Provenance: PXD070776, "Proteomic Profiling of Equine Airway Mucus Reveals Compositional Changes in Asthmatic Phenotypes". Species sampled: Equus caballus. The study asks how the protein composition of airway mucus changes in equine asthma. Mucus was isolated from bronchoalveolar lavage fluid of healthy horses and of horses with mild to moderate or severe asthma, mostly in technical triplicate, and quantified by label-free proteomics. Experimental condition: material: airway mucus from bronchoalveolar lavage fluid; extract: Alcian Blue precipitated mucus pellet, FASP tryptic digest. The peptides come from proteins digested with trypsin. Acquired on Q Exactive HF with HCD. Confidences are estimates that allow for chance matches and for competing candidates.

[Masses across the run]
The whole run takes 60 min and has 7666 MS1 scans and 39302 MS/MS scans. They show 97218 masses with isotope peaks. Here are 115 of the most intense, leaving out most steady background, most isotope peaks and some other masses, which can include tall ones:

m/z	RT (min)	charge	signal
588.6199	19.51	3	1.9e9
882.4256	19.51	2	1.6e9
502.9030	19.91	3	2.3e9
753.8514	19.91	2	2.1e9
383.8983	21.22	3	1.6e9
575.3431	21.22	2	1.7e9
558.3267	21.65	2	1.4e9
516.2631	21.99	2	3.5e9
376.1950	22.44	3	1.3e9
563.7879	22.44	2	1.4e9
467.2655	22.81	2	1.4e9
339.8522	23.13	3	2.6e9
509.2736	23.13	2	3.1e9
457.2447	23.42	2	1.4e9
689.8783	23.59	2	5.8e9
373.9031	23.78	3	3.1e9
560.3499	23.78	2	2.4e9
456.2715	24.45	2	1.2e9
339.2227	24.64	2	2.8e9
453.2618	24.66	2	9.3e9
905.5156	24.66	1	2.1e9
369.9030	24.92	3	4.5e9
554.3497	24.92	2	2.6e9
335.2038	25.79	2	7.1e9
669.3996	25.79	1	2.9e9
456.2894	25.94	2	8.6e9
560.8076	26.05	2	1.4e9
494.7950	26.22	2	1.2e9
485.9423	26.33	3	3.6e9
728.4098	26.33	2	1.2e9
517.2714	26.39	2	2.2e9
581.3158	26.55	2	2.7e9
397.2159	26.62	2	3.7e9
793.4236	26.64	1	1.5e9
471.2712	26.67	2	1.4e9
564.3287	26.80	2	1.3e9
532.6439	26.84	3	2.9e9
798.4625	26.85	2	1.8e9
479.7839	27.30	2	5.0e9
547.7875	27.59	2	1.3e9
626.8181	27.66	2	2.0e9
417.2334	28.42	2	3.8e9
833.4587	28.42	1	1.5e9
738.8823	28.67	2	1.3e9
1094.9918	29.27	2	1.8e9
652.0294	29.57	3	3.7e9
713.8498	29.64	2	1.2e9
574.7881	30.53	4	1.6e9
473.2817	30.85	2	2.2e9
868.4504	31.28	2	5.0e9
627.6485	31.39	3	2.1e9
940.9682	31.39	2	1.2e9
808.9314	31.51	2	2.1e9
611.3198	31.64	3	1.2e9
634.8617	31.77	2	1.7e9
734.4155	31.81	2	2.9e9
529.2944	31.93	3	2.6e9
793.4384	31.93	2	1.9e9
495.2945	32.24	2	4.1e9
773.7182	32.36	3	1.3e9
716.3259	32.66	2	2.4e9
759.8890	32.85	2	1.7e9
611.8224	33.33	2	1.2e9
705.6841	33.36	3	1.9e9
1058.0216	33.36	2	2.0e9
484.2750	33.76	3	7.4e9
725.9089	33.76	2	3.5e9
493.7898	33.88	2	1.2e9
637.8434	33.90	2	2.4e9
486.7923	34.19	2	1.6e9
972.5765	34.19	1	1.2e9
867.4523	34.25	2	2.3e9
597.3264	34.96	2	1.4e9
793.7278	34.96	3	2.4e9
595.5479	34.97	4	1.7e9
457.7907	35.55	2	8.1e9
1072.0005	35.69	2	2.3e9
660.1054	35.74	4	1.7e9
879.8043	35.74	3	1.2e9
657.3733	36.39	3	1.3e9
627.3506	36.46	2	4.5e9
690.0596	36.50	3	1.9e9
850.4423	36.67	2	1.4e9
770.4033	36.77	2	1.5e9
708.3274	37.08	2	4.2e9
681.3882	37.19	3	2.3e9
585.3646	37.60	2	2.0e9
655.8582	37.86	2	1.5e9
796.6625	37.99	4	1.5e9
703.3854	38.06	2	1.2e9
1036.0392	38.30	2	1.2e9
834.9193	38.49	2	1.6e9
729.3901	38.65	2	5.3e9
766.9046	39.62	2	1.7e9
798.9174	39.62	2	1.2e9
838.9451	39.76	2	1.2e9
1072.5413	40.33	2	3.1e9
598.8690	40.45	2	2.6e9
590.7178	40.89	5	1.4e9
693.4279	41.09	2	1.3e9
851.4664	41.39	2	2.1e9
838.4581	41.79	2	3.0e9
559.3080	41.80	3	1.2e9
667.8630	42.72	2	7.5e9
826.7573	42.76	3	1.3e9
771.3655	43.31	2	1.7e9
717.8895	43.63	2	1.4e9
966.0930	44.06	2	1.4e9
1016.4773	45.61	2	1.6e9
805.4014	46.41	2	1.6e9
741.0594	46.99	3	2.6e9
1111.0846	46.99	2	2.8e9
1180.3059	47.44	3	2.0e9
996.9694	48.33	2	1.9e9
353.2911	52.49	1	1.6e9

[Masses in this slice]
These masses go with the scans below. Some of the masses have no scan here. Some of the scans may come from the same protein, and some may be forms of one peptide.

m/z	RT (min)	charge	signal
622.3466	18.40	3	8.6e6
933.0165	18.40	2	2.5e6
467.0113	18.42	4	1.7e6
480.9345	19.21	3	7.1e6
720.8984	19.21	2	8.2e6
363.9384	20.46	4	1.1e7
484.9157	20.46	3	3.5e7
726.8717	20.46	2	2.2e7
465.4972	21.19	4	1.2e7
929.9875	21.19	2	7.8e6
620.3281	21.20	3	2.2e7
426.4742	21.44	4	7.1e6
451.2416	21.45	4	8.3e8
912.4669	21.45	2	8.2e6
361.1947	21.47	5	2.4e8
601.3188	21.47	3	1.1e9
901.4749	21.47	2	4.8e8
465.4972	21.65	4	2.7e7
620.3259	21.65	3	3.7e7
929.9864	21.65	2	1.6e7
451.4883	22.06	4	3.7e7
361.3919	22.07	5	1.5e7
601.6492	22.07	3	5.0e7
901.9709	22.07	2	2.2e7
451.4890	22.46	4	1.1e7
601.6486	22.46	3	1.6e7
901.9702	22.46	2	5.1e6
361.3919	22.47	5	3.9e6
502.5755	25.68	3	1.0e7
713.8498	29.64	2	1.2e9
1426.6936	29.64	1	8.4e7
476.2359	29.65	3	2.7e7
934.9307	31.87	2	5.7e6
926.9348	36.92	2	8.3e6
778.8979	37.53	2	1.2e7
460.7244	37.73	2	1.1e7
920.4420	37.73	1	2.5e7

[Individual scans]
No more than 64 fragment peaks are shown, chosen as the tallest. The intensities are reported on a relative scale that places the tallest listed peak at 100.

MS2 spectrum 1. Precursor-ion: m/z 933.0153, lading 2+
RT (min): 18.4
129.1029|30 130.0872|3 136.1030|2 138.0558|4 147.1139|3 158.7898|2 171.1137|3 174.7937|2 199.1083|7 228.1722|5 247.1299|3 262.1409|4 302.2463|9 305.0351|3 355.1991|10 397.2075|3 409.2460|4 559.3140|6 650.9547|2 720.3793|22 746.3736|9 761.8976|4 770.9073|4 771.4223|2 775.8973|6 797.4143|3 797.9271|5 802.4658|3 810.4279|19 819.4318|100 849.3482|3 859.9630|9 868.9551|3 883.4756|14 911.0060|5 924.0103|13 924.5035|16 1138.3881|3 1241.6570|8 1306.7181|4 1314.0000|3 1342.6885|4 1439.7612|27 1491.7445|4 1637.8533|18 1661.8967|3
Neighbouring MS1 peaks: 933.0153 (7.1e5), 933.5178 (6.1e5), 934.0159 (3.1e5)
Plausible peptides:
* VKPTPTPSRPSGTPSLDK [firm, 99%]
Fragment assignments:
y1-H2O: 129.1029
y1-NH3: 130.0872
y1: 147.1139
internal-PT-CO: 171.1137
internal-PT: 199.1083
b2: 228.1722
y2: 262.1409
internal-PTPT: 397.2075
b4-NH3: 409.2460
y5: 559.3140
y14²⁺: 720.3793
y15-H2O²⁺: 761.8976
y15²⁺: 770.9073
y16-H2O²⁺: 810.4279
y16²⁺: 819.4318
b17²⁺: 859.9630
y17²⁺: 883.4756
precursor-H2O²⁺: 924.0103
precursor-NH3²⁺: 924.5035
y12: 1241.6570
b13: 1306.7181
y14: 1439.7612
y16: 1637.8533

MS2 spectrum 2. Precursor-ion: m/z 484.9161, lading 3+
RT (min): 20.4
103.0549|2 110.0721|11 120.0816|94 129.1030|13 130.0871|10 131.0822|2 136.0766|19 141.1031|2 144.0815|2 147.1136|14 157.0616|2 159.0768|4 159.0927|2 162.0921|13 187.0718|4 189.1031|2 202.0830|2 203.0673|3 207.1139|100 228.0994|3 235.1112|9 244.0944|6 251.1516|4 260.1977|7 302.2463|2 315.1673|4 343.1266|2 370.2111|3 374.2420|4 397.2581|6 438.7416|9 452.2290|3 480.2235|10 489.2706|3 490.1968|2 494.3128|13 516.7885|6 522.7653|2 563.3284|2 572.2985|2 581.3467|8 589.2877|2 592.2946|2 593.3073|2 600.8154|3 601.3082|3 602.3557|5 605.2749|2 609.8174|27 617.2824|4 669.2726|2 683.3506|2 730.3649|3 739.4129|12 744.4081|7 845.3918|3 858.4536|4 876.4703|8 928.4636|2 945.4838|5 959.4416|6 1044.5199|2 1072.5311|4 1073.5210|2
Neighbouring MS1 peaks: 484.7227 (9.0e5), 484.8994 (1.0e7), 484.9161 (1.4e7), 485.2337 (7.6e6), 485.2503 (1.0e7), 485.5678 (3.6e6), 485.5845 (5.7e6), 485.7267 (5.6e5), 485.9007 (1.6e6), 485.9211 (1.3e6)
Plausible peptides:
* SFGEGVHHLDNLK [firm, 99%]
Fragment assignments:
immonium H: 110.0721
immonium F: 120.0816
y1-H2O: 129.1030
y1-NH3: 130.0871
y1: 147.1136
internal-GE-CO: 159.0768
internal-GE: 187.0718
a2: 207.1139
b2: 235.1112
internal-GEG: 244.0944
internal-HL: 251.1516
y2: 260.1977
y6²⁺: 370.2111
y3: 374.2420
y7²⁺: 438.7416
internal-HLDN: 480.2235
y4: 489.2706
y9²⁺: 516.7885
y10-H2O²⁺: 572.2985
y11-H2O²⁺: 600.8154
y11-NH3²⁺: 601.3082
y5: 602.3557
y11²⁺: 609.8174
y12²⁺: 683.3506
y6: 739.4129
y7-H2O: 858.4536
y7: 876.4703

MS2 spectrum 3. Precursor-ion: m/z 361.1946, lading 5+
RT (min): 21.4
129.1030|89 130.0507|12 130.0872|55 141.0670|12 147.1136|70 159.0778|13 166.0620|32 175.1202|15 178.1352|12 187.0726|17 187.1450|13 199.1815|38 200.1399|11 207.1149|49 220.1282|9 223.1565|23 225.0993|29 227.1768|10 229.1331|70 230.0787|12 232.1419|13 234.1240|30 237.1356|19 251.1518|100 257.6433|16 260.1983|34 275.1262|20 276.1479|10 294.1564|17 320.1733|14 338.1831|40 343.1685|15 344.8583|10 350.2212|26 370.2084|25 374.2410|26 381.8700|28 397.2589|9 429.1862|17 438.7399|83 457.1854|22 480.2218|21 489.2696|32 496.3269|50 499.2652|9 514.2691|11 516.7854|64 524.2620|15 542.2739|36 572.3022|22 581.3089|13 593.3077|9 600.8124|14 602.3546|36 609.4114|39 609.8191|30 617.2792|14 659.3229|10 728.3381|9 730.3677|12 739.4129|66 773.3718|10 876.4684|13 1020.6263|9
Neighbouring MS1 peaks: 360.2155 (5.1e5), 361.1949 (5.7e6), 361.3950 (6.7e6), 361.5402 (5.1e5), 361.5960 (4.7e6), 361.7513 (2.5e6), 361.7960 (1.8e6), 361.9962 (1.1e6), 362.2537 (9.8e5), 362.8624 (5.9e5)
Relative to scan 2, this peptide measures about 349.21 Da heavier. The peaks in common include scan 2's y4, y5, y6, y6²⁺, y7, y7²⁺, y9²⁺ and y11²⁺.
Plausible peptides:
* VLHSFGEGVHHLDNLK [firm, 99%]
Fragment assignments:
y1-H2O: 129.1030
y1-NH3: 130.0872
y1: 147.1136
y2: 260.1983
internal-GVH: 294.1564
internal-LHS-H2O: 320.1733
internal-LHS: 338.1831
y9³⁺: 344.8583
b3: 350.2212
y6²⁺: 370.2084
y3: 374.2410
y7²⁺: 438.7399
internal-HLDN: 480.2218
y4: 489.2696
y9²⁺: 516.7854
y10-H2O²⁺: 572.3022
y10²⁺: 581.3089
y11-H2O²⁺: 600.8124
y5: 602.3546
y11²⁺: 609.8191
y6: 739.4129
y7: 876.4684

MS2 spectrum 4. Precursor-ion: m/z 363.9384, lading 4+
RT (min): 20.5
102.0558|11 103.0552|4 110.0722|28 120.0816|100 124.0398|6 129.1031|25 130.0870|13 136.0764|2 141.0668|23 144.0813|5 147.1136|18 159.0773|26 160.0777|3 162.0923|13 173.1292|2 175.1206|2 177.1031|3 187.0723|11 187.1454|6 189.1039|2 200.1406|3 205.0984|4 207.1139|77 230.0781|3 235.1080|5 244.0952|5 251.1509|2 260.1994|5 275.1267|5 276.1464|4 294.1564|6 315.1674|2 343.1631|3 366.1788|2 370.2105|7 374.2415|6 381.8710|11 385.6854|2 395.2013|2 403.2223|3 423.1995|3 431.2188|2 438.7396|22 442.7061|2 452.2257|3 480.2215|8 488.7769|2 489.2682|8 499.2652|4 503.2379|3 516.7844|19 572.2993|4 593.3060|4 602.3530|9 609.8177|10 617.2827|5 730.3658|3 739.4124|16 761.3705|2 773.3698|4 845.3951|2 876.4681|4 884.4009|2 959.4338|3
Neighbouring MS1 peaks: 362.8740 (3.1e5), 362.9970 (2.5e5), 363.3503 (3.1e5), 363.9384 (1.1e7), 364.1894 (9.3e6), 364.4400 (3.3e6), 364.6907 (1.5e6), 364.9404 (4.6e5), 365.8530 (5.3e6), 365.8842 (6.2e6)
The same neutral mass as scan 2, in a different charge state and at about the same time. The peaks in common include scan 2's y4, y5, y6, y6²⁺, y7, y7²⁺, y9²⁺ and y11²⁺.
Plausible peptides:
* SFGEGVHHLDNLK [firm, 99%]
Fragment assignments:
immonium E: 102.0558
immonium H: 110.0722
immonium F: 120.0816
y1-H2O: 129.1031
y1-NH3: 130.0870
y1: 147.1136
internal-GE-CO: 159.0773
internal-FG-CO: 177.1031
internal-GE: 187.0723
internal-FG: 205.0984
a2: 207.1139
internal-DN: 230.0781
b2: 235.1080
internal-GEG: 244.0952
internal-HL: 251.1509
y2: 260.1994
internal-HH: 275.1267
internal-GVH: 294.1564
internal-LDN: 343.1631
internal-HLD: 366.1788
y6²⁺: 370.2105
y3: 374.2415
internal-EGVH: 423.1995
internal-GVHH: 431.2188
y7²⁺: 438.7396
internal-HLDN: 480.2215
y4: 489.2682
internal-HHLD: 503.2379
y9²⁺: 516.7844
y10-H2O²⁺: 572.2993
y5: 602.3530
y11²⁺: 609.8177
y6: 739.4124
y7: 876.4681

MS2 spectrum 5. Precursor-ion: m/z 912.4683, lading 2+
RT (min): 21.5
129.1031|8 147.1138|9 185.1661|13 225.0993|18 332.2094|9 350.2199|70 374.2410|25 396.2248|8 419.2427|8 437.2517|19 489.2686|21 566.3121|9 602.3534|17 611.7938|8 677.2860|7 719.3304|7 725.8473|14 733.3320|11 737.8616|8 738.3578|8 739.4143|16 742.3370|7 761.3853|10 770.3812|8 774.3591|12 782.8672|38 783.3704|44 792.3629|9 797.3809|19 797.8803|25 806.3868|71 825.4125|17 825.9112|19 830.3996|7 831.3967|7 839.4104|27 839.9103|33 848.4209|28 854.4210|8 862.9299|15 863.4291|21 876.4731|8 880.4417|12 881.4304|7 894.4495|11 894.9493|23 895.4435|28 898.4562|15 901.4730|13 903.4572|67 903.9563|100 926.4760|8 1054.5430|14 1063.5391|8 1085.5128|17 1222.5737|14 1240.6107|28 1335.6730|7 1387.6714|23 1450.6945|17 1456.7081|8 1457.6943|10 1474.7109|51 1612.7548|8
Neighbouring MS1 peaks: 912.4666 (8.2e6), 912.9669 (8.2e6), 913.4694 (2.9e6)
Plausible peptides: no peptide assigned

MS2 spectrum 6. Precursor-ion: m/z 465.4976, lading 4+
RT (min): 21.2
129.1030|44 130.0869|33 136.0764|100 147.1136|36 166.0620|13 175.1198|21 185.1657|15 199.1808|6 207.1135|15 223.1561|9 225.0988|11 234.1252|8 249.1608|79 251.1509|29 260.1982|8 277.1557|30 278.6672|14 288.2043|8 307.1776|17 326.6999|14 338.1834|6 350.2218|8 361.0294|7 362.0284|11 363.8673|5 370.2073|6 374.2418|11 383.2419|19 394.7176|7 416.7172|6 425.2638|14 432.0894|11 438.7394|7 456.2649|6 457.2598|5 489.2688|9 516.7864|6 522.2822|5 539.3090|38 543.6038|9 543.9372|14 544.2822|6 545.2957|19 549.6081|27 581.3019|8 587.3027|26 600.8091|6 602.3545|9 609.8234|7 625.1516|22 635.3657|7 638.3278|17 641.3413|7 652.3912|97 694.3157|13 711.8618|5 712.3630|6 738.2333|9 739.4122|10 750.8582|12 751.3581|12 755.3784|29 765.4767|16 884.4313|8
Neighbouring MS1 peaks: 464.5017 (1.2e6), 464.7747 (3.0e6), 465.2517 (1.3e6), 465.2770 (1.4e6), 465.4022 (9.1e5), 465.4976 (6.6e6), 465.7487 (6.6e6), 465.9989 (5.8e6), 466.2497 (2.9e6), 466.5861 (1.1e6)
Plausible peptides:
* VLHSFGEGVH[Carbamidomethyl]HLDNLK [tentative, 40%]
* VLHSFGE[Carbamidomethyl]GVHHLDNLK [speculative, 20%]
Fragment assignments under the best match:
y1-H2O: 129.1030
y1-NH3: 130.0869
y1: 147.1136
a2: 185.1657
y2: 260.1982
internal-LHS: 338.1834
b3: 350.2218
y9³⁺: 363.8673
y6²⁺: 370.2073
y3: 374.2418
y4: 489.2688
y8²⁺: 516.7864
y9²⁺: 545.2957
y14³⁺: 549.6081
y15³⁺: 587.3027
y10-H2O²⁺: 600.8091
y5: 602.3545
y10²⁺: 609.8234
y11²⁺: 638.3278
b6: 641.3413
y12²⁺: 711.8618
y12²⁺+i: 712.3630
y6: 739.4122
y13²⁺: 755.3784

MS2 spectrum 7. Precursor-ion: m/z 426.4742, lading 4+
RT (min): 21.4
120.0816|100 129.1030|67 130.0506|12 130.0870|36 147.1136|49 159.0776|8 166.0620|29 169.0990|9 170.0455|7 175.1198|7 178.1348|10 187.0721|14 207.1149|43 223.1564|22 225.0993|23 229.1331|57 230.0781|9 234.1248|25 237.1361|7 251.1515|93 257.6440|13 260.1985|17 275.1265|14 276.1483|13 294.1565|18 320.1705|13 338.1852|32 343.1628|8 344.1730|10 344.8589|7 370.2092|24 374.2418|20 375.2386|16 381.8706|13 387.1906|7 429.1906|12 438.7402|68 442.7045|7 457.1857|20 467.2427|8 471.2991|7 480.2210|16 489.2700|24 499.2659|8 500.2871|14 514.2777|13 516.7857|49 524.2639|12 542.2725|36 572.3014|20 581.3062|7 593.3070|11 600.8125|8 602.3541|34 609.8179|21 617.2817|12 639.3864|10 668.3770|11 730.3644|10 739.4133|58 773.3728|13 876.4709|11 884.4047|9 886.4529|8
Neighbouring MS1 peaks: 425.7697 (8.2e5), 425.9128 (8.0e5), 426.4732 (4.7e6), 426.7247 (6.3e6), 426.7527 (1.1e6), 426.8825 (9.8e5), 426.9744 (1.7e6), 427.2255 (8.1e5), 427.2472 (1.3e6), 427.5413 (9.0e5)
Against scan 3, this peptide measures about 99.07 Da lighter. The two peak together, so the shorter may have broken off the longer in the ion source. The peaks in common include that scan's y6, y6²⁺, y7, y7²⁺, y9²⁺, y9³⁺, y10²⁺ and y11²⁺. Shifted by that mass: that scan's b3 to 251.1515 (b2 here).
Plausible peptides:
* LHSFGEGVHHLDNLK [firm, 99%]
Fragment assignments:
immonium F: 120.0816
y1-H2O: 129.1030
y1-NH3: 130.0870
y1: 147.1136
internal-GE-CO: 159.0776
internal-GE: 187.0721
a2: 223.1564
internal-HS: 225.0993
internal-DN: 230.0781
b4-H2O²⁺: 234.1248
internal-VH: 237.1361
b2: 251.1515
y2: 260.1985
internal-HH: 275.1265
internal-GVH: 294.1565
b3-H2O: 320.1705
b3: 338.1852
internal-LDN: 343.1628
y9³⁺: 344.8589
y6²⁺: 370.2092
y3: 374.2418
internal-HSFG: 429.1906
y7²⁺: 438.7402
b4-H2O: 467.2427
internal-HLDN: 480.2210
y4: 489.2700
a5: 514.2777
y9²⁺: 516.7857
b5-H2O: 524.2639
b5: 542.2725
y10-H2O²⁺: 572.3014
y10²⁺: 581.3062
y11-H2O²⁺: 600.8125
y5: 602.3541
y11²⁺: 609.8179
y6: 739.4133
y7: 876.4709

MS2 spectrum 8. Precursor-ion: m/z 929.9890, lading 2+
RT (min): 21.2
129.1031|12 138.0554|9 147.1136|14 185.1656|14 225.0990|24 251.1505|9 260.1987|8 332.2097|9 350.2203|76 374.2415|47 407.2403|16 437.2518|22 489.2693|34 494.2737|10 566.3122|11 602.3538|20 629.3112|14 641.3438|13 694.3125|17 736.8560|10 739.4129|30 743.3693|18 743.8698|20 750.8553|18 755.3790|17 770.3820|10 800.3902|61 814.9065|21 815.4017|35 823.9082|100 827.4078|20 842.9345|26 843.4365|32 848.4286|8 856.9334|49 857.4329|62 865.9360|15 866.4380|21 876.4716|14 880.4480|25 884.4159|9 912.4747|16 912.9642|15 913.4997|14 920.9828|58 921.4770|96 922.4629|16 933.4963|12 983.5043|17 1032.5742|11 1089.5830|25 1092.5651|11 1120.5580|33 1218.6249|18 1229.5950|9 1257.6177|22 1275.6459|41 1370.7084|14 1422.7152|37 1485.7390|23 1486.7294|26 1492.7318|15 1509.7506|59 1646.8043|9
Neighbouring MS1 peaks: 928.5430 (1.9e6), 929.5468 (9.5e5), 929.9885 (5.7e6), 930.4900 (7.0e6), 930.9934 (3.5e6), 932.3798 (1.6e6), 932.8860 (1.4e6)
Against scan 3, this peptide measures about 57.03 Da heavier. Recurring here: scan 3's b3, y1, y2, y3, y4, y5 and y6. Moved by the same mass: scan 3's y7 to 933.4963.
Plausible peptides:
* VLHSFGEGVH[Carbamidomethyl]HLDNLK [tentative, 50%]
Fragment assignments:
y1-H2O: 129.1031
y1: 147.1136
a2: 185.1656
internal-HS: 225.0990
internal-LH: 251.1505
y2: 260.1987
b3-H2O: 332.2097
b3: 350.2203
y3: 374.2415
b4: 437.2518
y4: 489.2693
b5-H2O: 566.3122
y5: 602.3538
b11²⁺: 629.3112
b6: 641.3438
y6: 739.4129
b13²⁺: 743.3693
b13²⁺+i: 743.8698
y13²⁺: 755.3790
b7: 770.3820
b14²⁺: 800.3902
y14-H2O²⁺: 814.9065
y14-NH3²⁺: 815.4017
y14²⁺: 823.9082
b8: 827.4078
b15²⁺: 856.9334
b15²⁺+i: 857.4329
y15²⁺: 880.4480
precursor-H2O²⁺: 920.9828
precursor-NH3²⁺: 921.4770
y7: 933.4963
y9: 1089.5830
a10: 1092.5651
b10: 1120.5580
y10: 1218.6249
b11: 1257.6177
y11: 1275.6459
b12: 1370.7084
y12: 1422.7152
b13: 1485.7390
y13-NH3: 1492.7318
y13: 1509.7506
y14: 1646.8043

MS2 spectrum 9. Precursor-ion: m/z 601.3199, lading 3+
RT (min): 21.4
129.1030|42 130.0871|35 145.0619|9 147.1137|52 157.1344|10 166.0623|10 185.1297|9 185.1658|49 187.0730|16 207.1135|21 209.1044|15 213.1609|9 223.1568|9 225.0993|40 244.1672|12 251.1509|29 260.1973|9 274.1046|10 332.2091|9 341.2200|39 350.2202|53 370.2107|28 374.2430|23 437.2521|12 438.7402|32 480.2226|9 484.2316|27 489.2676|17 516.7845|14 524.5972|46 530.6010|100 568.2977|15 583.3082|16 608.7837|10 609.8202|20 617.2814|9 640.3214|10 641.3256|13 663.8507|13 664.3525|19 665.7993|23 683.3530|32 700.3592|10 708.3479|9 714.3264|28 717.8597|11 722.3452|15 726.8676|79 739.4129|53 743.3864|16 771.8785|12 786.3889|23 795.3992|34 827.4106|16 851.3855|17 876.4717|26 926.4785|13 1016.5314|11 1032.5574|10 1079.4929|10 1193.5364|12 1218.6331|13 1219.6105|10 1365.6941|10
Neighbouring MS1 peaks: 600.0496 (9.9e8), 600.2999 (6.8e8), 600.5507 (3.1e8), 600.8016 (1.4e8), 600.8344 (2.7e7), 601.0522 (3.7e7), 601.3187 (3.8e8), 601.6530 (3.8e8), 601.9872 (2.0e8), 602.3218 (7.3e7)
The same neutral mass as scan 3, in a different charge state and at about the same time. Shared peaks include that scan's y3, y4, y6, y6²⁺, y7, y7²⁺, y9²⁺ and y11²⁺.
Plausible peptides:
* VLHSFGEGVHHLDNLK [firm, 99%]
Fragment assignments:
y1-H2O: 129.1030
y1-NH3: 130.0871
y1: 147.1137
a2: 185.1658
internal-GE: 187.0730
b2: 213.1609
internal-LH-CO: 223.1568
internal-HS: 225.0993
internal-LH: 251.1509
y2: 260.1973
b3-H2O: 332.2091
b3: 350.2202
y6²⁺: 370.2107
y3: 374.2430
b4: 437.2521
y7²⁺: 438.7402
internal-HLDN: 480.2226
y4: 489.2676
y9²⁺: 516.7845
y14³⁺: 530.6010
y15³⁺: 568.2977
y11²⁺: 609.8202
y12²⁺: 683.3530
y13-H2O²⁺: 717.8597
y13²⁺: 726.8676
y6: 739.4129
b14²⁺: 771.8785
y14-H2O²⁺: 786.3889
y14²⁺: 795.3992
b8: 827.4106
y7: 876.4717
b9: 926.4785
y9: 1032.5574
y11: 1218.6331
y12: 1365.6941

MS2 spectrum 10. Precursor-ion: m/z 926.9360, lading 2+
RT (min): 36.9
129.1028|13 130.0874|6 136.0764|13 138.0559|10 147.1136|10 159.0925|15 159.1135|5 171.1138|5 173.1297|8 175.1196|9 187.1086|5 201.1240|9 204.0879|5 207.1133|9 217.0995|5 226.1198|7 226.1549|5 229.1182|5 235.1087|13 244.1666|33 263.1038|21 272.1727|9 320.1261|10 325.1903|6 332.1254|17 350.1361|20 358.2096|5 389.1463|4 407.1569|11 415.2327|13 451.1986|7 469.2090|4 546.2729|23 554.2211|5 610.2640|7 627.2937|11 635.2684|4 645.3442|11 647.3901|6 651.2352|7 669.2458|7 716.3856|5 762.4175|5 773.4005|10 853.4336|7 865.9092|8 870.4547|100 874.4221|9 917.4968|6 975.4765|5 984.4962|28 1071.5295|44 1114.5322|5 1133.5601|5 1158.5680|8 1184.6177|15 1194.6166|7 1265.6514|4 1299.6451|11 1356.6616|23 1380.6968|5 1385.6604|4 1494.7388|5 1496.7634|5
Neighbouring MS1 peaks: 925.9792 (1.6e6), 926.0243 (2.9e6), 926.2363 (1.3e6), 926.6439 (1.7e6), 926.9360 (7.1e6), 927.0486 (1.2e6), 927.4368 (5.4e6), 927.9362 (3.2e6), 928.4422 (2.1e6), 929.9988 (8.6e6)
Plausible peptides:
* FDSFGDLSNPGAVMGNPK [firm, 99%]
Fragment assignments:
y1-H2O: 129.1028
y1-NH3: 130.0874
y1: 147.1136
internal-AV: 171.1138
internal-LS-CO: 173.1297
internal-LS: 201.1240
internal-PGA: 226.1198
y2-H2O: 226.1549
internal-DL: 229.1182
a2: 235.1087
y2: 244.1666
b2: 263.1038
internal-FGD: 320.1261
internal-PGAV: 325.1903
b3-H2O: 332.1254
b3: 350.1361
y3: 358.2096
internal-DSFG: 407.1569
y4: 415.2327
y5: 546.2729
b5: 554.2211
y6: 645.3442
y7: 716.3856
y8: 773.4005
y9-NH3: 853.4336
y9: 870.4547
y10: 984.4962
y11: 1071.5295
y12: 1184.6177
y13: 1299.6451
y14: 1356.6616

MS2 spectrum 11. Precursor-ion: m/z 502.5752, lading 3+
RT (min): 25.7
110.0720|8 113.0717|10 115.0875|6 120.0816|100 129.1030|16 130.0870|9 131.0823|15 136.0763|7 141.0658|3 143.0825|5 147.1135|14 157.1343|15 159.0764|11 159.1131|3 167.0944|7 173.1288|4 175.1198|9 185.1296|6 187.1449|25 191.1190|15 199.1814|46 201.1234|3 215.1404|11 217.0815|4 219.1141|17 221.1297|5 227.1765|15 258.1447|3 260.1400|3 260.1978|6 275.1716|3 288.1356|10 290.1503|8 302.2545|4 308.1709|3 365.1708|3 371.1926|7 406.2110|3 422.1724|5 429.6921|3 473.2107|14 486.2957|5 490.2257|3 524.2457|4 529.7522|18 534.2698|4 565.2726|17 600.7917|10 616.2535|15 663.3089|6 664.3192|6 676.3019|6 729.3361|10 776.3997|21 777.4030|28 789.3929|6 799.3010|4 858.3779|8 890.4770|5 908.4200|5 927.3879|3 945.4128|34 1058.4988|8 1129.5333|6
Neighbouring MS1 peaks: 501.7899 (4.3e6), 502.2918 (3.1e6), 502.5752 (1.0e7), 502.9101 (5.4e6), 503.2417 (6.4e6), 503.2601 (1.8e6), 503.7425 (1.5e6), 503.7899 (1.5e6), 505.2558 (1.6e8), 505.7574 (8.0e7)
Plausible peptides:
* GTFAALSELH[Carbamidomethyl]C[Carbamidomethyl]DK [good, 90%]
Fragment assignments:
immonium H: 110.0720
internal-AA-CO: 115.0875
immonium F: 120.0816
y1-H2O: 129.1030
y1-NH3: 130.0870
a2: 131.0823
b2-H2O: 141.0658
internal-AA: 143.0825
y1: 147.1135
internal-AL-CO: 157.1343
b2: 159.0764
internal-LS-CO: 173.1288
internal-AL: 185.1296
internal-FA-CO: 191.1190
internal-LS: 201.1234
internal-SE: 217.0815
internal-FA: 219.1141
b3-H2O: 288.1356
internal-FAA: 290.1503
internal-LH[Carbamidomethyl]: 308.1709
y5²⁺: 365.1708
y3: 422.1724
y6²⁺: 429.6921
y7²⁺: 473.2107
internal-SELH[Carbamidomethyl]: 524.2457
y8²⁺: 529.7522
y9²⁺: 565.2726
y10²⁺: 600.7917
y4: 616.2535
y5: 729.3361
y6: 858.3779
b9: 890.4770
y7: 945.4128
y8: 1058.4988
y9: 1129.5333

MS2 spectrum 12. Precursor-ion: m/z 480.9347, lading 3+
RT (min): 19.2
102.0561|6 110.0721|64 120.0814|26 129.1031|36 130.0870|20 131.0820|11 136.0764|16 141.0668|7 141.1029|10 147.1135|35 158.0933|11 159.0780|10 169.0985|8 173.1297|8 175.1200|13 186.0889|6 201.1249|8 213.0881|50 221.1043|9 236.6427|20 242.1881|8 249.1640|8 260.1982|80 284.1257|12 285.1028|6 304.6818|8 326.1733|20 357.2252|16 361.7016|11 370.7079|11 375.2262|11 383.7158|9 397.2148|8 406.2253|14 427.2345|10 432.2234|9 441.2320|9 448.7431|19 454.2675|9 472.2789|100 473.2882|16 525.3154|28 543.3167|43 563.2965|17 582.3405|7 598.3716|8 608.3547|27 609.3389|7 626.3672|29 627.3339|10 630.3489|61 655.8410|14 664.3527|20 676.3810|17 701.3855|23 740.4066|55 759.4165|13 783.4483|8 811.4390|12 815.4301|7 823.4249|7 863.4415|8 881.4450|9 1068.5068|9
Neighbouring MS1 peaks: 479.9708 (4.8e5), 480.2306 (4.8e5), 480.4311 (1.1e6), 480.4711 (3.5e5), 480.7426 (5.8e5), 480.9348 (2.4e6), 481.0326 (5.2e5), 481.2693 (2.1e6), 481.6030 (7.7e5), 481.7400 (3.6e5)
Plausible peptides:
* LSRPATNASAPDLK [firm, 99%]
Fragment assignments:
y1-H2O: 129.1031
y1-NH3: 130.0870
internal-AS-CO: 131.0820
internal-AS-H2O: 141.0668
internal-PA-CO: 141.1029
y1: 147.1135
internal-NA-CO: 158.0933
internal-AS: 159.0780
internal-PA: 169.0985
a2: 173.1297
internal-NA: 186.0889
b2: 201.1249
internal-PD: 213.0881
y4²⁺: 236.6427
y2-H2O: 242.1881
y2: 260.1982
internal-APD: 284.1257
b6-H2O²⁺: 304.6818
internal-PDL: 326.1733
b3: 357.2252
b7-H2O²⁺: 361.7016
b7²⁺: 370.7079
y3: 375.2262
b8²⁺: 406.2253
b9-NH3²⁺: 441.2320
y4-H2O: 454.2675
y4: 472.2789
b5: 525.3154
y5: 543.3167
a6: 598.3716
b6-H2O: 608.3547
b6-NH3: 609.3389
b6: 626.3672
y6: 630.3489
y13-NH3²⁺: 655.8410
y13²⁺: 664.3527
y7: 701.3855
b7: 740.4066
a8: 783.4483
b8: 811.4390
y8: 815.4301
b9-NH3: 881.4450

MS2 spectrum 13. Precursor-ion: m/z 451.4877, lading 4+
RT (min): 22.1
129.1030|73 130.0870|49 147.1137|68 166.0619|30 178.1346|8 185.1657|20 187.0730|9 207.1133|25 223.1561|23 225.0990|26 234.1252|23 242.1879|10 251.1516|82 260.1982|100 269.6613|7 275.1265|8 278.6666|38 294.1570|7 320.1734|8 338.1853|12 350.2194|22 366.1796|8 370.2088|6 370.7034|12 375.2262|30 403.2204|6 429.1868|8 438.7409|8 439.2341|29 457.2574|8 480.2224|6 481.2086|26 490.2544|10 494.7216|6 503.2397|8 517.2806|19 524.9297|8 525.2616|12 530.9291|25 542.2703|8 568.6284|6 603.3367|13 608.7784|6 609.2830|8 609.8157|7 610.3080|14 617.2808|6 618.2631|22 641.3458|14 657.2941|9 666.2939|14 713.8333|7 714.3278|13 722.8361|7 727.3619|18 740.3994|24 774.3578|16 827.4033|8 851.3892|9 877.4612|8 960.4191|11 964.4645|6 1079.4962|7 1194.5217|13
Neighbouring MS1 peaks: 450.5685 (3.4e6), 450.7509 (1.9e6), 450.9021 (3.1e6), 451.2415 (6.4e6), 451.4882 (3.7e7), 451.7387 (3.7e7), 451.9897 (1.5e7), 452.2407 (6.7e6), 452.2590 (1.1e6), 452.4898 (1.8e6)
Relative to scan 9, this peptide measures about 0.98 Da heavier. Recurring here: that scan's b3, b8, y1 and y2. Shifted by that mass, divided by the ion's charge: that scan's y3 to 375.2262, y4 to 490.2544, y6 to 740.3994, y6²⁺ to 370.7034, y7 to 877.4612.
Plausible peptides:
* VLHSFGEGVHHLDN[Deamidated]LK [firm, 99%]
Fragment assignments:
y1-H2O: 129.1030
y1-NH3: 130.0870
y1: 147.1137
a2: 185.1657
internal-GE: 187.0730
internal-LH-CO: 223.1561
internal-HS: 225.0990
y2-H2O: 242.1879
internal-LH: 251.1516
y2: 260.1982
internal-HH: 275.1265
internal-GVH: 294.1570
internal-LHS-H2O: 320.1734
internal-LHS: 338.1853
b3: 350.2194
internal-HLD: 366.1796
y6²⁺: 370.7034
y3: 375.2262
y7²⁺: 439.2341
internal-HLDN[Deamidated]: 481.2086
y4: 490.2544
internal-HHLD: 503.2397
y9²⁺: 517.2806
y14³⁺: 530.9291
y15³⁺: 568.6284
y5: 603.3367
y11²⁺: 610.3080
b6: 641.3458
y13²⁺: 727.3619
y6: 740.3994
b8: 827.4033
y7: 877.4612

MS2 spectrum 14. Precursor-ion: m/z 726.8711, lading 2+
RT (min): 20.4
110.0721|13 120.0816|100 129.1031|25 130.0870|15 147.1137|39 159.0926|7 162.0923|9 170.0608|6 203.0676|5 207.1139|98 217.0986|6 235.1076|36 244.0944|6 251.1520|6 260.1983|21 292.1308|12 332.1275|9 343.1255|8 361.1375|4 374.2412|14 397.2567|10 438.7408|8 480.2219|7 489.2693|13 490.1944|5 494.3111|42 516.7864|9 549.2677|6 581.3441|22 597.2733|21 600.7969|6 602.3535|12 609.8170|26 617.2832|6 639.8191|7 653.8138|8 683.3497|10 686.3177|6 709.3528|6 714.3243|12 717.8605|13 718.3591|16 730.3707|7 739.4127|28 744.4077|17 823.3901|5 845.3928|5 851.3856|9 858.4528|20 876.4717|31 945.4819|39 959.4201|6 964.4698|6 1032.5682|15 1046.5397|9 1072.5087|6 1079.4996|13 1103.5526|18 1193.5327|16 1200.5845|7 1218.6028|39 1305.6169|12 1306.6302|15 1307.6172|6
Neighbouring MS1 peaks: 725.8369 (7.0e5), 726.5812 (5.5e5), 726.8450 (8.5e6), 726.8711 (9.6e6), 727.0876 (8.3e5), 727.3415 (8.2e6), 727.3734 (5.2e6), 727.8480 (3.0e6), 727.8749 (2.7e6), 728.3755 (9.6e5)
Same neutral mass as scan 2, in a different charge state and at about the same time. Shared peaks include scan 2's y4, y5, y6, y7, y7²⁺, y9²⁺, y11²⁺ and y12²⁺.
Plausible peptides:
* SFGEGVHHLDNLK [firm, 99%]
Fragment assignments:
immonium H: 110.0721
immonium F: 120.0816
y1-H2O: 129.1031
y1-NH3: 130.0870
y1: 147.1137
a2: 207.1139
b2-H2O: 217.0986
b2: 235.1076
internal-GEG: 244.0944
internal-HL: 251.1520
y2: 260.1983
b3: 292.1308
y3: 374.2412
y7²⁺: 438.7408
internal-HLDN: 480.2219
y4: 489.2693
y9²⁺: 516.7864
b11²⁺: 597.2733
y5: 602.3535
y11²⁺: 609.8170
b12²⁺: 653.8138
y12²⁺: 683.3497
b7: 714.3243
precursor-H2O²⁺: 717.8605
precursor-NH3²⁺: 718.3591
y6: 739.4127
a8: 823.3901
b8: 851.3856
y7: 876.4717
b9: 964.4698
y9: 1032.5682
b10: 1079.4996
b11: 1193.5327
b12: 1306.6302

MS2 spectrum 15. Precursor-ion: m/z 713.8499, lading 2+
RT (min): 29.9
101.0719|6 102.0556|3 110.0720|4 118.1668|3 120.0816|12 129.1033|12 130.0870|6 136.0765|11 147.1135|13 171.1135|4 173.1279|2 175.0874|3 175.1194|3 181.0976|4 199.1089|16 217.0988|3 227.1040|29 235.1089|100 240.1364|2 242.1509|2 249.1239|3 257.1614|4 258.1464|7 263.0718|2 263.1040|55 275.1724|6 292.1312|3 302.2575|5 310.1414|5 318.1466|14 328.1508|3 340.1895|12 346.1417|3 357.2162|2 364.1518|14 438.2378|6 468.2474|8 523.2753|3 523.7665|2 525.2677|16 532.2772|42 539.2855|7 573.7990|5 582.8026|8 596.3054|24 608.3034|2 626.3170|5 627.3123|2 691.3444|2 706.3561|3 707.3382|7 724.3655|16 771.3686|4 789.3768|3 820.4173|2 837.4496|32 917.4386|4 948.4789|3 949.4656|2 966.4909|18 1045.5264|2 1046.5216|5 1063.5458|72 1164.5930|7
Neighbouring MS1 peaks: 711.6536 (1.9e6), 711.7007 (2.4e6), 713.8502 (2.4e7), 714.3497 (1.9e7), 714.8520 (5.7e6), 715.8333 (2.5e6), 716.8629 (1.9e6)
Plausible peptides:
* DFTPELQASYQK [firm, 99%]
Fragment assignments:
immonium Q: 101.0719
immonium E: 102.0556
immonium F: 120.0816
y1-H2O: 129.1033
y1-NH3: 130.0870
immonium Y: 136.0765
y1: 147.1135
internal-TP-CO: 171.1135
internal-TP-H2O: 181.0976
internal-TP: 199.1089
internal-PE: 227.1040
a2: 235.1089
internal-LQ: 242.1509
internal-FT: 249.1239
y2-H2O: 257.1614
y2-NH3: 258.1464
b2: 263.1040
y2: 275.1724
internal-YQ: 292.1312
internal-TPE-H2O: 310.1414
internal-TPE: 328.1508
internal-PEL: 340.1895
b3-H2O: 346.1417
b3: 364.1518
y3: 438.2378
internal-PELQ: 468.2474
y9-H2O²⁺: 523.2753
y9-NH3²⁺: 523.7665
y4: 525.2677
y9²⁺: 532.2772
internal-PELQA: 539.2855
y10-H2O²⁺: 573.7990
y10²⁺: 582.8026
y5: 596.3054
internal-PELQAS: 626.3170
y6-H2O: 706.3561
y6-NH3: 707.3382
y6: 724.3655
y7-NH3: 820.4173
y7: 837.4496
y8-H2O: 948.4789
y8-NH3: 949.4656
y8: 966.4909
y9-H2O: 1045.5264
y9-NH3: 1046.5216
y9: 1063.5458
y10: 1164.5930

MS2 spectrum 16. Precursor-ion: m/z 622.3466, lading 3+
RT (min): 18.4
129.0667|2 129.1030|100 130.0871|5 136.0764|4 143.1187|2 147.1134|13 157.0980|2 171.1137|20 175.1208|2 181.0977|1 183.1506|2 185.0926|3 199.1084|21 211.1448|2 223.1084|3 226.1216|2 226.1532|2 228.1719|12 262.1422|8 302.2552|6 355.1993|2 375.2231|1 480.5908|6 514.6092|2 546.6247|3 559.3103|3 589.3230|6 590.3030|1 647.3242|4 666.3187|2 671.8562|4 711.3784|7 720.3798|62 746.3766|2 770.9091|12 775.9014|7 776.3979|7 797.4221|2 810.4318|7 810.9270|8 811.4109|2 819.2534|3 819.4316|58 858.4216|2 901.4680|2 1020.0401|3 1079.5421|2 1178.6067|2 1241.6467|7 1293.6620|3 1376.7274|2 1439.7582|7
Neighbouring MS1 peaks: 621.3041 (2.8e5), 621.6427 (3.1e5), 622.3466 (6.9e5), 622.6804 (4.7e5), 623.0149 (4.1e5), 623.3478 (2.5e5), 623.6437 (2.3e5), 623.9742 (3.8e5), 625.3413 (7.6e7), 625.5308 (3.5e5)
Same neutral mass as scan 1, in a different charge state and at about the same time. Shared peaks include scan 1's y1, y2, y5, y12, y14, y14²⁺, y15²⁺ and y16²⁺.
Plausible peptides:
* VKPTPTPSRPSGTPSLDK [firm, 99%]
Fragment assignments:
y1-H2O: 129.1030
y1-NH3: 130.0871
y1: 147.1134
internal-PS-CO: 157.0980
internal-PT-CO: 171.1137
internal-PT-H2O: 181.0977
internal-PS: 185.0926
internal-PT: 199.1084
b2-NH3: 211.1448
b2: 228.1719
y2: 262.1422
y3: 375.2231
y16³⁺: 546.6247
y5: 559.3103
y17³⁺: 589.3230
y13²⁺: 671.8562
y14-H2O²⁺: 711.3784
y14²⁺: 720.3798
y15²⁺: 770.9091
y16-H2O²⁺: 810.4318
y16-NH3²⁺: 810.9270
y16²⁺: 819.4316
y9: 901.4680
y12: 1241.6467
y14: 1439.7582

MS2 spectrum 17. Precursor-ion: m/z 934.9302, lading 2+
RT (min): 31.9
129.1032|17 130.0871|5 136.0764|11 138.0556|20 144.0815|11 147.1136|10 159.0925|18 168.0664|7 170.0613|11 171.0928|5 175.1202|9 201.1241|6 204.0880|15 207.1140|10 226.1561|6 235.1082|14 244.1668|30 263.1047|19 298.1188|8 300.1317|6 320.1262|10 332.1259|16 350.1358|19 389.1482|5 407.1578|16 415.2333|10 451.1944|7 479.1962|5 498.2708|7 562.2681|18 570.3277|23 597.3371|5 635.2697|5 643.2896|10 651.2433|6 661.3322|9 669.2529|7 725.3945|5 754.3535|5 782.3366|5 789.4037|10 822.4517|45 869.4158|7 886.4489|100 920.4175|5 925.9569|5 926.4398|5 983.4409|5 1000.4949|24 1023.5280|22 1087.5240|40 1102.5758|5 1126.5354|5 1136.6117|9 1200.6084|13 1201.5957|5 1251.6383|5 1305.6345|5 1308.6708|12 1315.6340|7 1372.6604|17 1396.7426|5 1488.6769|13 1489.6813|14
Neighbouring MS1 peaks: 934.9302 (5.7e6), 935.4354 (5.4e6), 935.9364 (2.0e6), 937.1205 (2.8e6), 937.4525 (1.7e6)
Against scan 10, the neutral mass is about 15.99 Da heavier. The peaks in common include that scan's b2, b3, y1, y2 and y4. Shifted by that mass: scan 10's y5 to 562.2681, y6 to 661.3322, y8 to 789.4037, y9 to 886.4489, y10 to 1000.4949.
Plausible peptides:
* FDSFGDLSNPGAVM[Oxidation]GNPK [firm, 99%]
Fragment assignments:
y1-H2O: 129.1032
y1-NH3: 130.0871
y1: 147.1136
internal-LS: 201.1241
y2-H2O: 226.1561
a2: 235.1082
y2: 244.1668
b2: 263.1047
internal-FGD: 320.1262
b3-H2O: 332.1259
b3: 350.1358
internal-DSFG: 407.1578
y4: 415.2333
b4-H2O: 479.1962
y5-CH4SO: 498.2708
y5: 562.2681
y6-CH4SO: 597.3371
b6-H2O: 651.2433
y6: 661.3322
b6: 669.2529
y8-CH4SO: 725.3945
b7: 782.3366
y8: 789.4037
y9-CH4SO: 822.4517
y9-NH3: 869.4158
y9: 886.4489
y10: 1000.4949
y11-CH4SO: 1023.5280
y11: 1087.5240
y12-CH4SO: 1136.6117
y12: 1200.6084
y13-CH4SO: 1251.6383
y13: 1315.6340
y14: 1372.6604

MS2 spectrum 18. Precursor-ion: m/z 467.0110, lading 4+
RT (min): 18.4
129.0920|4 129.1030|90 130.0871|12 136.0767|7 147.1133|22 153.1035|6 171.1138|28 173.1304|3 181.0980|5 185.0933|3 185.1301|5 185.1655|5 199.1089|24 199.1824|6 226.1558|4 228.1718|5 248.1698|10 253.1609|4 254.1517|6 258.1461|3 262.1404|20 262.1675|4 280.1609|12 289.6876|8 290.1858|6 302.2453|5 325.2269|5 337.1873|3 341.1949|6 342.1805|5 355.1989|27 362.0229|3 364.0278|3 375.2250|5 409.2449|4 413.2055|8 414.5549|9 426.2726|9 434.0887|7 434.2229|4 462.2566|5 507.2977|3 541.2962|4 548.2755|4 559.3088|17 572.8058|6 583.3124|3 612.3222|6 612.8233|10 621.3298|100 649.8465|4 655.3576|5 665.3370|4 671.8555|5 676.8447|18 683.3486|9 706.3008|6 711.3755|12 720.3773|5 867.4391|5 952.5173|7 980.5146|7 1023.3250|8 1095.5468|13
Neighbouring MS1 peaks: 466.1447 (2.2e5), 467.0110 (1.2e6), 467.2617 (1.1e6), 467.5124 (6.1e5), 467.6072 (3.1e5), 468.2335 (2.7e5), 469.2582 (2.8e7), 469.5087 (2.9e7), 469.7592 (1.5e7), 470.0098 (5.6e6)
The same neutral mass as scan 1, at another charge and at about the same time. Shared peaks include that scan's b2, y1, y2, y5 and y14²⁺.
Plausible peptides:
* VKPTPTPSRPSGTPSLDK [firm, 99%]
Fragment assignments:
y1-H2O: 129.1030
y1-NH3: 130.0871
y1: 147.1133
internal-PT-CO: 171.1138
internal-PT-H2O: 181.0980
internal-PS: 185.0933
internal-PT: 199.1089
internal-KP: 226.1558
b2: 228.1718
b5-H2O²⁺: 253.1609
y2: 262.1404
b5²⁺: 262.1675
y5²⁺: 280.1609
b3: 325.2269
internal-PSR: 341.1949
y3: 375.2250
b4-NH3: 409.2449
internal-PSLD: 413.2055
y12³⁺: 414.5549
b4: 426.2726
y4: 462.2566
y5-H2O: 541.2962
y5: 559.3088
y11²⁺: 572.8058
y12-H2O²⁺: 612.3222
y12-NH3²⁺: 612.8233
y12²⁺: 621.3298
y13²⁺: 671.8555
y14-H2O²⁺: 711.3755
y14²⁺: 720.3773

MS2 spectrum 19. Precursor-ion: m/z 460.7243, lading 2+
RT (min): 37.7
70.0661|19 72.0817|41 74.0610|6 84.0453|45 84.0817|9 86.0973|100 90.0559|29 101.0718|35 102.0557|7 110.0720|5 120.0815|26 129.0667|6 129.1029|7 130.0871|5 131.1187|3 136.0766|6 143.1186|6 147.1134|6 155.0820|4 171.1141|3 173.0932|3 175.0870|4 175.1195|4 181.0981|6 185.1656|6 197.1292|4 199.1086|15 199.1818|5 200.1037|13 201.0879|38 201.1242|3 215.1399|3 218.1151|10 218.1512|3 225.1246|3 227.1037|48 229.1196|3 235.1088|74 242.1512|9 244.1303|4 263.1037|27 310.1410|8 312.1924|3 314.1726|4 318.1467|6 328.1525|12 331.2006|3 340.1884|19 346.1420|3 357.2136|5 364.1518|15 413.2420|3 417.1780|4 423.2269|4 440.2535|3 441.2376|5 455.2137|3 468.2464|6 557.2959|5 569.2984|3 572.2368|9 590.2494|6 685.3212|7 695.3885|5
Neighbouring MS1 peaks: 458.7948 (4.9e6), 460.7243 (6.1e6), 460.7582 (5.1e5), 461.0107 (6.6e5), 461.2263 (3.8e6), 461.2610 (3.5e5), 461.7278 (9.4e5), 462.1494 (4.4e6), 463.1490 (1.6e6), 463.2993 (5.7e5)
Compared with scan 15, this peptide measures about 506.25 Da lighter. The peaks in common include scan 15's b2 and b3. Shifted by that mass: that scan's y5 to 90.0559 (y1 here), y6 to 218.1151 (y2 here), y7 to 331.2006 (y3 here), y9 to 557.2959 (y5 here).
Plausible peptides:
* DFTPELQA [good, 95%]
Fragment assignments:
immonium P: 70.0661
immonium T: 74.0610
immonium E-H2O: 84.0453
immonium L/I: 86.0973
y1: 90.0559
immonium Q: 101.0718
immonium E: 102.0557
immonium F: 120.0815
internal-TP-CO: 171.1141
internal-TP-H2O: 181.0981
internal-TP: 199.1086
y2-H2O: 200.1037
y2-NH3: 201.0879
y2: 218.1151
internal-PE: 227.1037
a2: 235.1088
internal-LQ: 242.1512
b2: 263.1037
internal-TPE-H2O: 310.1410
y3-NH3: 314.1726
internal-TPE: 328.1525
y3: 331.2006
internal-PEL: 340.1884
b3-H2O: 346.1420
b3: 364.1518
internal-TPEL: 441.2376
internal-PELQ: 468.2464
y5: 557.2959
b5-H2O: 572.2368
b5: 590.2494
b6-H2O: 685.3212

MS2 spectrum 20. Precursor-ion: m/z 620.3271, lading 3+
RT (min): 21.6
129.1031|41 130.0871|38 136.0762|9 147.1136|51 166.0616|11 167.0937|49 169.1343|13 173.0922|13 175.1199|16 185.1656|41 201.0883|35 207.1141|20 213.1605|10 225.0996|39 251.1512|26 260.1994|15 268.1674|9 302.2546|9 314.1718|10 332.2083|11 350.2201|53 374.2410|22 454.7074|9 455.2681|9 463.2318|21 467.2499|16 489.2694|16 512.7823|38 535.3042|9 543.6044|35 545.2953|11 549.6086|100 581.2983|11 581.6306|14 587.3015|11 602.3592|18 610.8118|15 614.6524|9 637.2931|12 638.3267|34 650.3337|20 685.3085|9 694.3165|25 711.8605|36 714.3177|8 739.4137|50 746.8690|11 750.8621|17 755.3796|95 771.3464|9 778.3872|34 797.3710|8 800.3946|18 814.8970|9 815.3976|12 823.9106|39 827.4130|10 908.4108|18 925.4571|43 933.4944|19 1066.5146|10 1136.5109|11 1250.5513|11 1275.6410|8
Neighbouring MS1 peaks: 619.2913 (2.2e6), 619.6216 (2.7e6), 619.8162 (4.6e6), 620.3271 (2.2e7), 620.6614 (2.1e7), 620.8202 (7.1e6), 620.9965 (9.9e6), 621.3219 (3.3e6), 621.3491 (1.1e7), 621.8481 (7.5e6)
Against scan 9, this peptide measures about 57.02 Da heavier. The peaks in common include scan 9's b2, b3, b8, y1, y2, y3, y4 and y6. Moved by the same mass, divided by the ion's charge: scan 9's b14²⁺ to 800.3946, y7 to 933.4944, y7²⁺ to 467.2499, y9²⁺ to 545.2953, y11 to 1275.6410.
Plausible peptides:
* VLHSFGEGVH[Carbamidomethyl]HLDNLK [good, 90%]
Fragment assignments:
y1-H2O: 129.1031
y1-NH3: 130.0871
y1: 147.1136
a2: 185.1656
b2: 213.1605
internal-HS: 225.0996
internal-LH: 251.1512
y2: 260.1994
b3-H2O: 332.2083
b3: 350.2201
y3: 374.2410
y7²⁺: 467.2499
y4: 489.2694
y9²⁺: 545.2953
y14³⁺: 549.6086
y15³⁺: 587.3015
y5: 602.3592
precursor-NH3³⁺: 614.6524
y11²⁺: 638.3267
y12²⁺: 711.8605
y6: 739.4137
y13-NH3²⁺: 746.8690
y13²⁺: 755.3796
b14²⁺: 800.3946
y14-H2O²⁺: 814.8970
y14-NH3²⁺: 815.3976
y14²⁺: 823.9106
b8: 827.4130
y7: 933.4944
y11: 1275.6410

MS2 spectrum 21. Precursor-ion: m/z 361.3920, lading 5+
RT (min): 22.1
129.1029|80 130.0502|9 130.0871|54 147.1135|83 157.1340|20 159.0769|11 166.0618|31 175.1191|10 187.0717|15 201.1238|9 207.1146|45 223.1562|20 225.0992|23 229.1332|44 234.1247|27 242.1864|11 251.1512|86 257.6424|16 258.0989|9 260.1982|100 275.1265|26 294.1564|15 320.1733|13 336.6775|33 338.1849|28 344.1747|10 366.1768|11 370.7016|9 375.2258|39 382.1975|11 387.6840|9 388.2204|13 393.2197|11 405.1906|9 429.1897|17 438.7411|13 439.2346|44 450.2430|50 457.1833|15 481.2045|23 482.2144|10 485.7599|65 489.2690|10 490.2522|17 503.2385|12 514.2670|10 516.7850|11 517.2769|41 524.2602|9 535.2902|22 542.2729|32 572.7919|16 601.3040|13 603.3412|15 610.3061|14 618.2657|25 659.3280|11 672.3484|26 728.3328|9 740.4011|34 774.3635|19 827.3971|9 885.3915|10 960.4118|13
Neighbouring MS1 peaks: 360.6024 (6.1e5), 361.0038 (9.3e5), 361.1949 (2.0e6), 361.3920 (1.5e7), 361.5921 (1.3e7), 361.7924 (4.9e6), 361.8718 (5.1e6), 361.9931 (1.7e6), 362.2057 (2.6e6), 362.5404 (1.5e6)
Same neutral mass as scan 13, in a different charge state and at about the same time. Shared peaks include that scan's y3, y4, y5, y6, y6²⁺, y7²⁺, y9²⁺ and y11²⁺.
Plausible peptides:
* VLHSFGEGVHHLDN[Deamidated]LK [firm, 99%]
Fragment assignments:
y1-H2O: 129.1029
y1-NH3: 130.0871
y1: 147.1135
y2-H2O: 242.1864
y2: 260.1982
internal-GVH: 294.1564
internal-LHS-H2O: 320.1733
internal-LHS: 338.1849
internal-HLD: 366.1768
y6²⁺: 370.7016
y3: 375.2258
internal-HSFG: 429.1897
y7²⁺: 439.2346
internal-HLDN[Deamidated]: 481.2045
y4: 490.2522
internal-HHLD: 503.2385
y9²⁺: 517.2769
y10-H2O²⁺: 572.7919
y11-H2O²⁺: 601.3040
y5: 603.3412
y11²⁺: 610.3061
y6: 740.4011

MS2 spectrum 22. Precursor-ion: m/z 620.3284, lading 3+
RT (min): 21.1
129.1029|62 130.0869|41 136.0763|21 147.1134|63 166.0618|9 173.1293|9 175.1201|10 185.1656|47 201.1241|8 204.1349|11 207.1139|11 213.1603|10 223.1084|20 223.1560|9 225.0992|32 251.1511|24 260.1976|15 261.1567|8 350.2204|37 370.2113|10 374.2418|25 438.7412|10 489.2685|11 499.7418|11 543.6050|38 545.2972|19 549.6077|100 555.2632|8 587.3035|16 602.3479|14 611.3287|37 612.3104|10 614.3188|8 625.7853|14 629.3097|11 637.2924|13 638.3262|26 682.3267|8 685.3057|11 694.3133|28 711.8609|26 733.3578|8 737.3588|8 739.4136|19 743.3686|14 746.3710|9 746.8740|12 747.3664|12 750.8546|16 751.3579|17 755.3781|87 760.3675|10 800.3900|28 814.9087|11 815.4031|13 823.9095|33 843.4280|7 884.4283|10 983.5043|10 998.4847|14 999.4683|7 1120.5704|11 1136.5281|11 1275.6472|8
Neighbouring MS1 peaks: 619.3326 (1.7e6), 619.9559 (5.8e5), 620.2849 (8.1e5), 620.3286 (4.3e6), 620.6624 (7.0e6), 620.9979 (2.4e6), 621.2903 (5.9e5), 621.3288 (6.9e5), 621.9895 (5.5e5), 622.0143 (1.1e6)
Plausible peptides:
* VLHSFGE[Carbamidomethyl]GVHHLDNLK [speculative, 35%]
* VLHSFGEGVH[Carbamidomethyl]HLDNLK [speculative, 25%]
Fragment assignments under the best match:
y1-H2O: 129.1029
y1-NH3: 130.0869
y1: 147.1134
a2: 185.1656
b2: 213.1603
internal-LH-CO: 223.1560
internal-HS: 225.0992
internal-LH: 251.1511
y2: 260.1976
b3: 350.2204
y6²⁺: 370.2113
y3: 374.2418
y7²⁺: 438.7412
y4: 489.2685
y14³⁺: 549.6077
y15³⁺: 587.3035
y5: 602.3479
precursor-H2O³⁺: 614.3188
b11²⁺: 629.3097
y11²⁺: 638.3262
y12²⁺: 711.8609
y6: 739.4136
b13²⁺: 743.3686
y13-H2O²⁺: 746.3710
y13-H2O²⁺+i: 746.8740
y13²⁺: 755.3781
b14²⁺: 800.3900
y14-H2O²⁺: 814.9087
y14-NH3²⁺: 815.4031
y14²⁺: 823.9095
b8: 884.4283
b9: 983.5043
y11: 1275.6472

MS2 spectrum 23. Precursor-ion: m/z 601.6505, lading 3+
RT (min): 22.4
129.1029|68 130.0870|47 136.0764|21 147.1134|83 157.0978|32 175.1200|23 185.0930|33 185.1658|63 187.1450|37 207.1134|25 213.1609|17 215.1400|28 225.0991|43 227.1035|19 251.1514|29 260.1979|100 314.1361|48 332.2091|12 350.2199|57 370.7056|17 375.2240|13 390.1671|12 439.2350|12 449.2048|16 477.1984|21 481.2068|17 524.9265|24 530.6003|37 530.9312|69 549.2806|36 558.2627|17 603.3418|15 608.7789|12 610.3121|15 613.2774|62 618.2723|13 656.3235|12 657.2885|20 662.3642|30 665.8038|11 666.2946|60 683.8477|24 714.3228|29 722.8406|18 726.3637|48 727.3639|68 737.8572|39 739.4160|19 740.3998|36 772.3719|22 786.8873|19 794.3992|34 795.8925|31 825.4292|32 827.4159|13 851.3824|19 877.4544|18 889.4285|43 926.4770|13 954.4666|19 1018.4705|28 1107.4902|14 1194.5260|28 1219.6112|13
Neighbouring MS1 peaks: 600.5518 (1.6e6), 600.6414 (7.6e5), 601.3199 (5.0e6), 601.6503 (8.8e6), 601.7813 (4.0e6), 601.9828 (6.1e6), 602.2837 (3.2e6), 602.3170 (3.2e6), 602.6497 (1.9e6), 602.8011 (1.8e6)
Same neutral mass as scan 21, at another charge and at about the same time. Shared peaks include scan 21's y1, y2, y3, y5, y6, y6²⁺, y7²⁺ and y11²⁺.
Plausible peptides:
* VLHSFGEGVHHLDN[Deamidated]LK [firm, 99%]
Fragment assignments:
y1-H2O: 129.1029
y1-NH3: 130.0870
y1: 147.1134
a2: 185.1658
b2: 213.1609
y2: 260.1979
b3-H2O: 332.2091
b3: 350.2199
y6²⁺: 370.7056
y3: 375.2240
y7²⁺: 439.2350
internal-HLDN[Deamidated]: 481.2068
y14³⁺: 530.9312
y5: 603.3418
y11²⁺: 610.3121
y12²⁺: 683.8477
y13²⁺: 727.3639
y6: 740.3998
b14²⁺: 772.3719
y14-H2O²⁺: 786.8873
y14²⁺: 795.8925
b8: 827.4159
y7: 877.4544
b9: 926.4770
y11: 1219.6112

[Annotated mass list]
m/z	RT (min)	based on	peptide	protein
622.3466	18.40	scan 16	VKPTPTPSRPSGTPSLDK	MAP4
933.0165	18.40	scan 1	VKPTPTPSRPSGTPSLDK	MAP4
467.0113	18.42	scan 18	VKPTPTPSRPSGTPSLDK	MAP4
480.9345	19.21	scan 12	LSRPATNASAPDLK	MAP4
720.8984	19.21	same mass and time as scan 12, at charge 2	LSRPATNASAPDLK	MAP4
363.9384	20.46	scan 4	SFGEGVHHLDNLK	HBB (or a close relative)
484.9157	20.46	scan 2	SFGEGVHHLDNLK	HBB (or a close relative)
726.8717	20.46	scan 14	SFGEGVHHLDNLK	HBB (or a close relative)
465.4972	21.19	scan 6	VLHSFGEGVH[Carbamidomethyl]HLDNLK (only a guess)	HBB (or a close relative), if the peptide is right
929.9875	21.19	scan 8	VLHSFGEGVH[Carbamidomethyl]HLDNLK (uncertain)	HBB (or a close relative), if the peptide is right
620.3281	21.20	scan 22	VLHSFGE[Carbamidomethyl]GVHHLDNLK (only a guess)	HBB (or a close relative), if the peptide is right
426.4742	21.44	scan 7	LHSFGEGVHHLDNLK	HBB (or a close relative)
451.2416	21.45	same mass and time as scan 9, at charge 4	VLHSFGEGVHHLDNLK	HBB (or a close relative)
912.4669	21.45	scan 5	unlabelled	-
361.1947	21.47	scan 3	VLHSFGEGVHHLDNLK	HBB (or a close relative)
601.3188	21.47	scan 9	VLHSFGEGVHHLDNLK	HBB (or a close relative)
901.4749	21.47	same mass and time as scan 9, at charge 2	VLHSFGEGVHHLDNLK	HBB (or a close relative)
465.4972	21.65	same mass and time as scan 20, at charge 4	VLHSFGEGVH[Carbamidomethyl]HLDNLK	HBB (or a close relative)
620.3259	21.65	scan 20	VLHSFGEGVH[Carbamidomethyl]HLDNLK	HBB (or a close relative)
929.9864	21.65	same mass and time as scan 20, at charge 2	VLHSFGEGVH[Carbamidomethyl]HLDNLK	HBB (or a close relative)
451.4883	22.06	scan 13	VLHSFGEGVHHLDN[Deamidated]LK	HBB (or a close relative)
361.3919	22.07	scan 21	VLHSFGEGVHHLDN[Deamidated]LK	HBB (or a close relative)
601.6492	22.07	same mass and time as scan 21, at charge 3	VLHSFGEGVHHLDN[Deamidated]LK	HBB (or a close relative)
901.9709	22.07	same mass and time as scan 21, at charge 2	VLHSFGEGVHHLDN[Deamidated]LK	HBB (or a close relative)
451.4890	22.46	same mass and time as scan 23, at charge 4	VLHSFGEGVHHLDN[Deamidated]LK	HBB (or a close relative)
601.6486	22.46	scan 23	VLHSFGEGVHHLDN[Deamidated]LK	HBB (or a close relative)
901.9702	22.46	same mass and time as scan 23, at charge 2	VLHSFGEGVHHLDN[Deamidated]LK	HBB (or a close relative)
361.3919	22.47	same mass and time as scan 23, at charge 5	VLHSFGEGVHHLDN[Deamidated]LK	HBB (or a close relative)
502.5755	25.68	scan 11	GTFAALSELH[Carbamidomethyl]C[Carbamidomethyl]DK	HBB (or a close relative)
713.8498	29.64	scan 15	DFTPELQASYQK	HBB (or a close relative)
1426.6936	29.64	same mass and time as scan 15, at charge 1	DFTPELQASYQK	HBB (or a close relative)
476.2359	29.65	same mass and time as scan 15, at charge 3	DFTPELQASYQK	HBB (or a close relative)
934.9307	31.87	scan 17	FDSFGDLSNPGAVM[Oxidation]GNPK	HBB (or a close relative)
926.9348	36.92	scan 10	FDSFGDLSNPGAVMGNPK	HBB (or a close relative)
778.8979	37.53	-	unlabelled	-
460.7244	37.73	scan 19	DFTPELQA	HBB (or a close relative)
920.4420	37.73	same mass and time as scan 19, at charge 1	DFTPELQA	HBB (or a close relative)

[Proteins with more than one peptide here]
- Scans 1, 12, 16 and 18: 2 peptides of Microtubule-associated protein (MAP4, A0A3Q2LJQ0). These scans cover residues 1958-1975 and 1989-2002 of its 2221 residues.
- Scans 2, 3, 4, 7, 9, 10, 11, 13, 14, 15, 17, 19, 20, 21 and 23: 7 peptides of Hemoglobin subunit beta (HBB, P02062). These scans cover residues 42-59, 67-95 and 121-132 of its 146 residues. Scans 6, 8 and 22 may belong here too.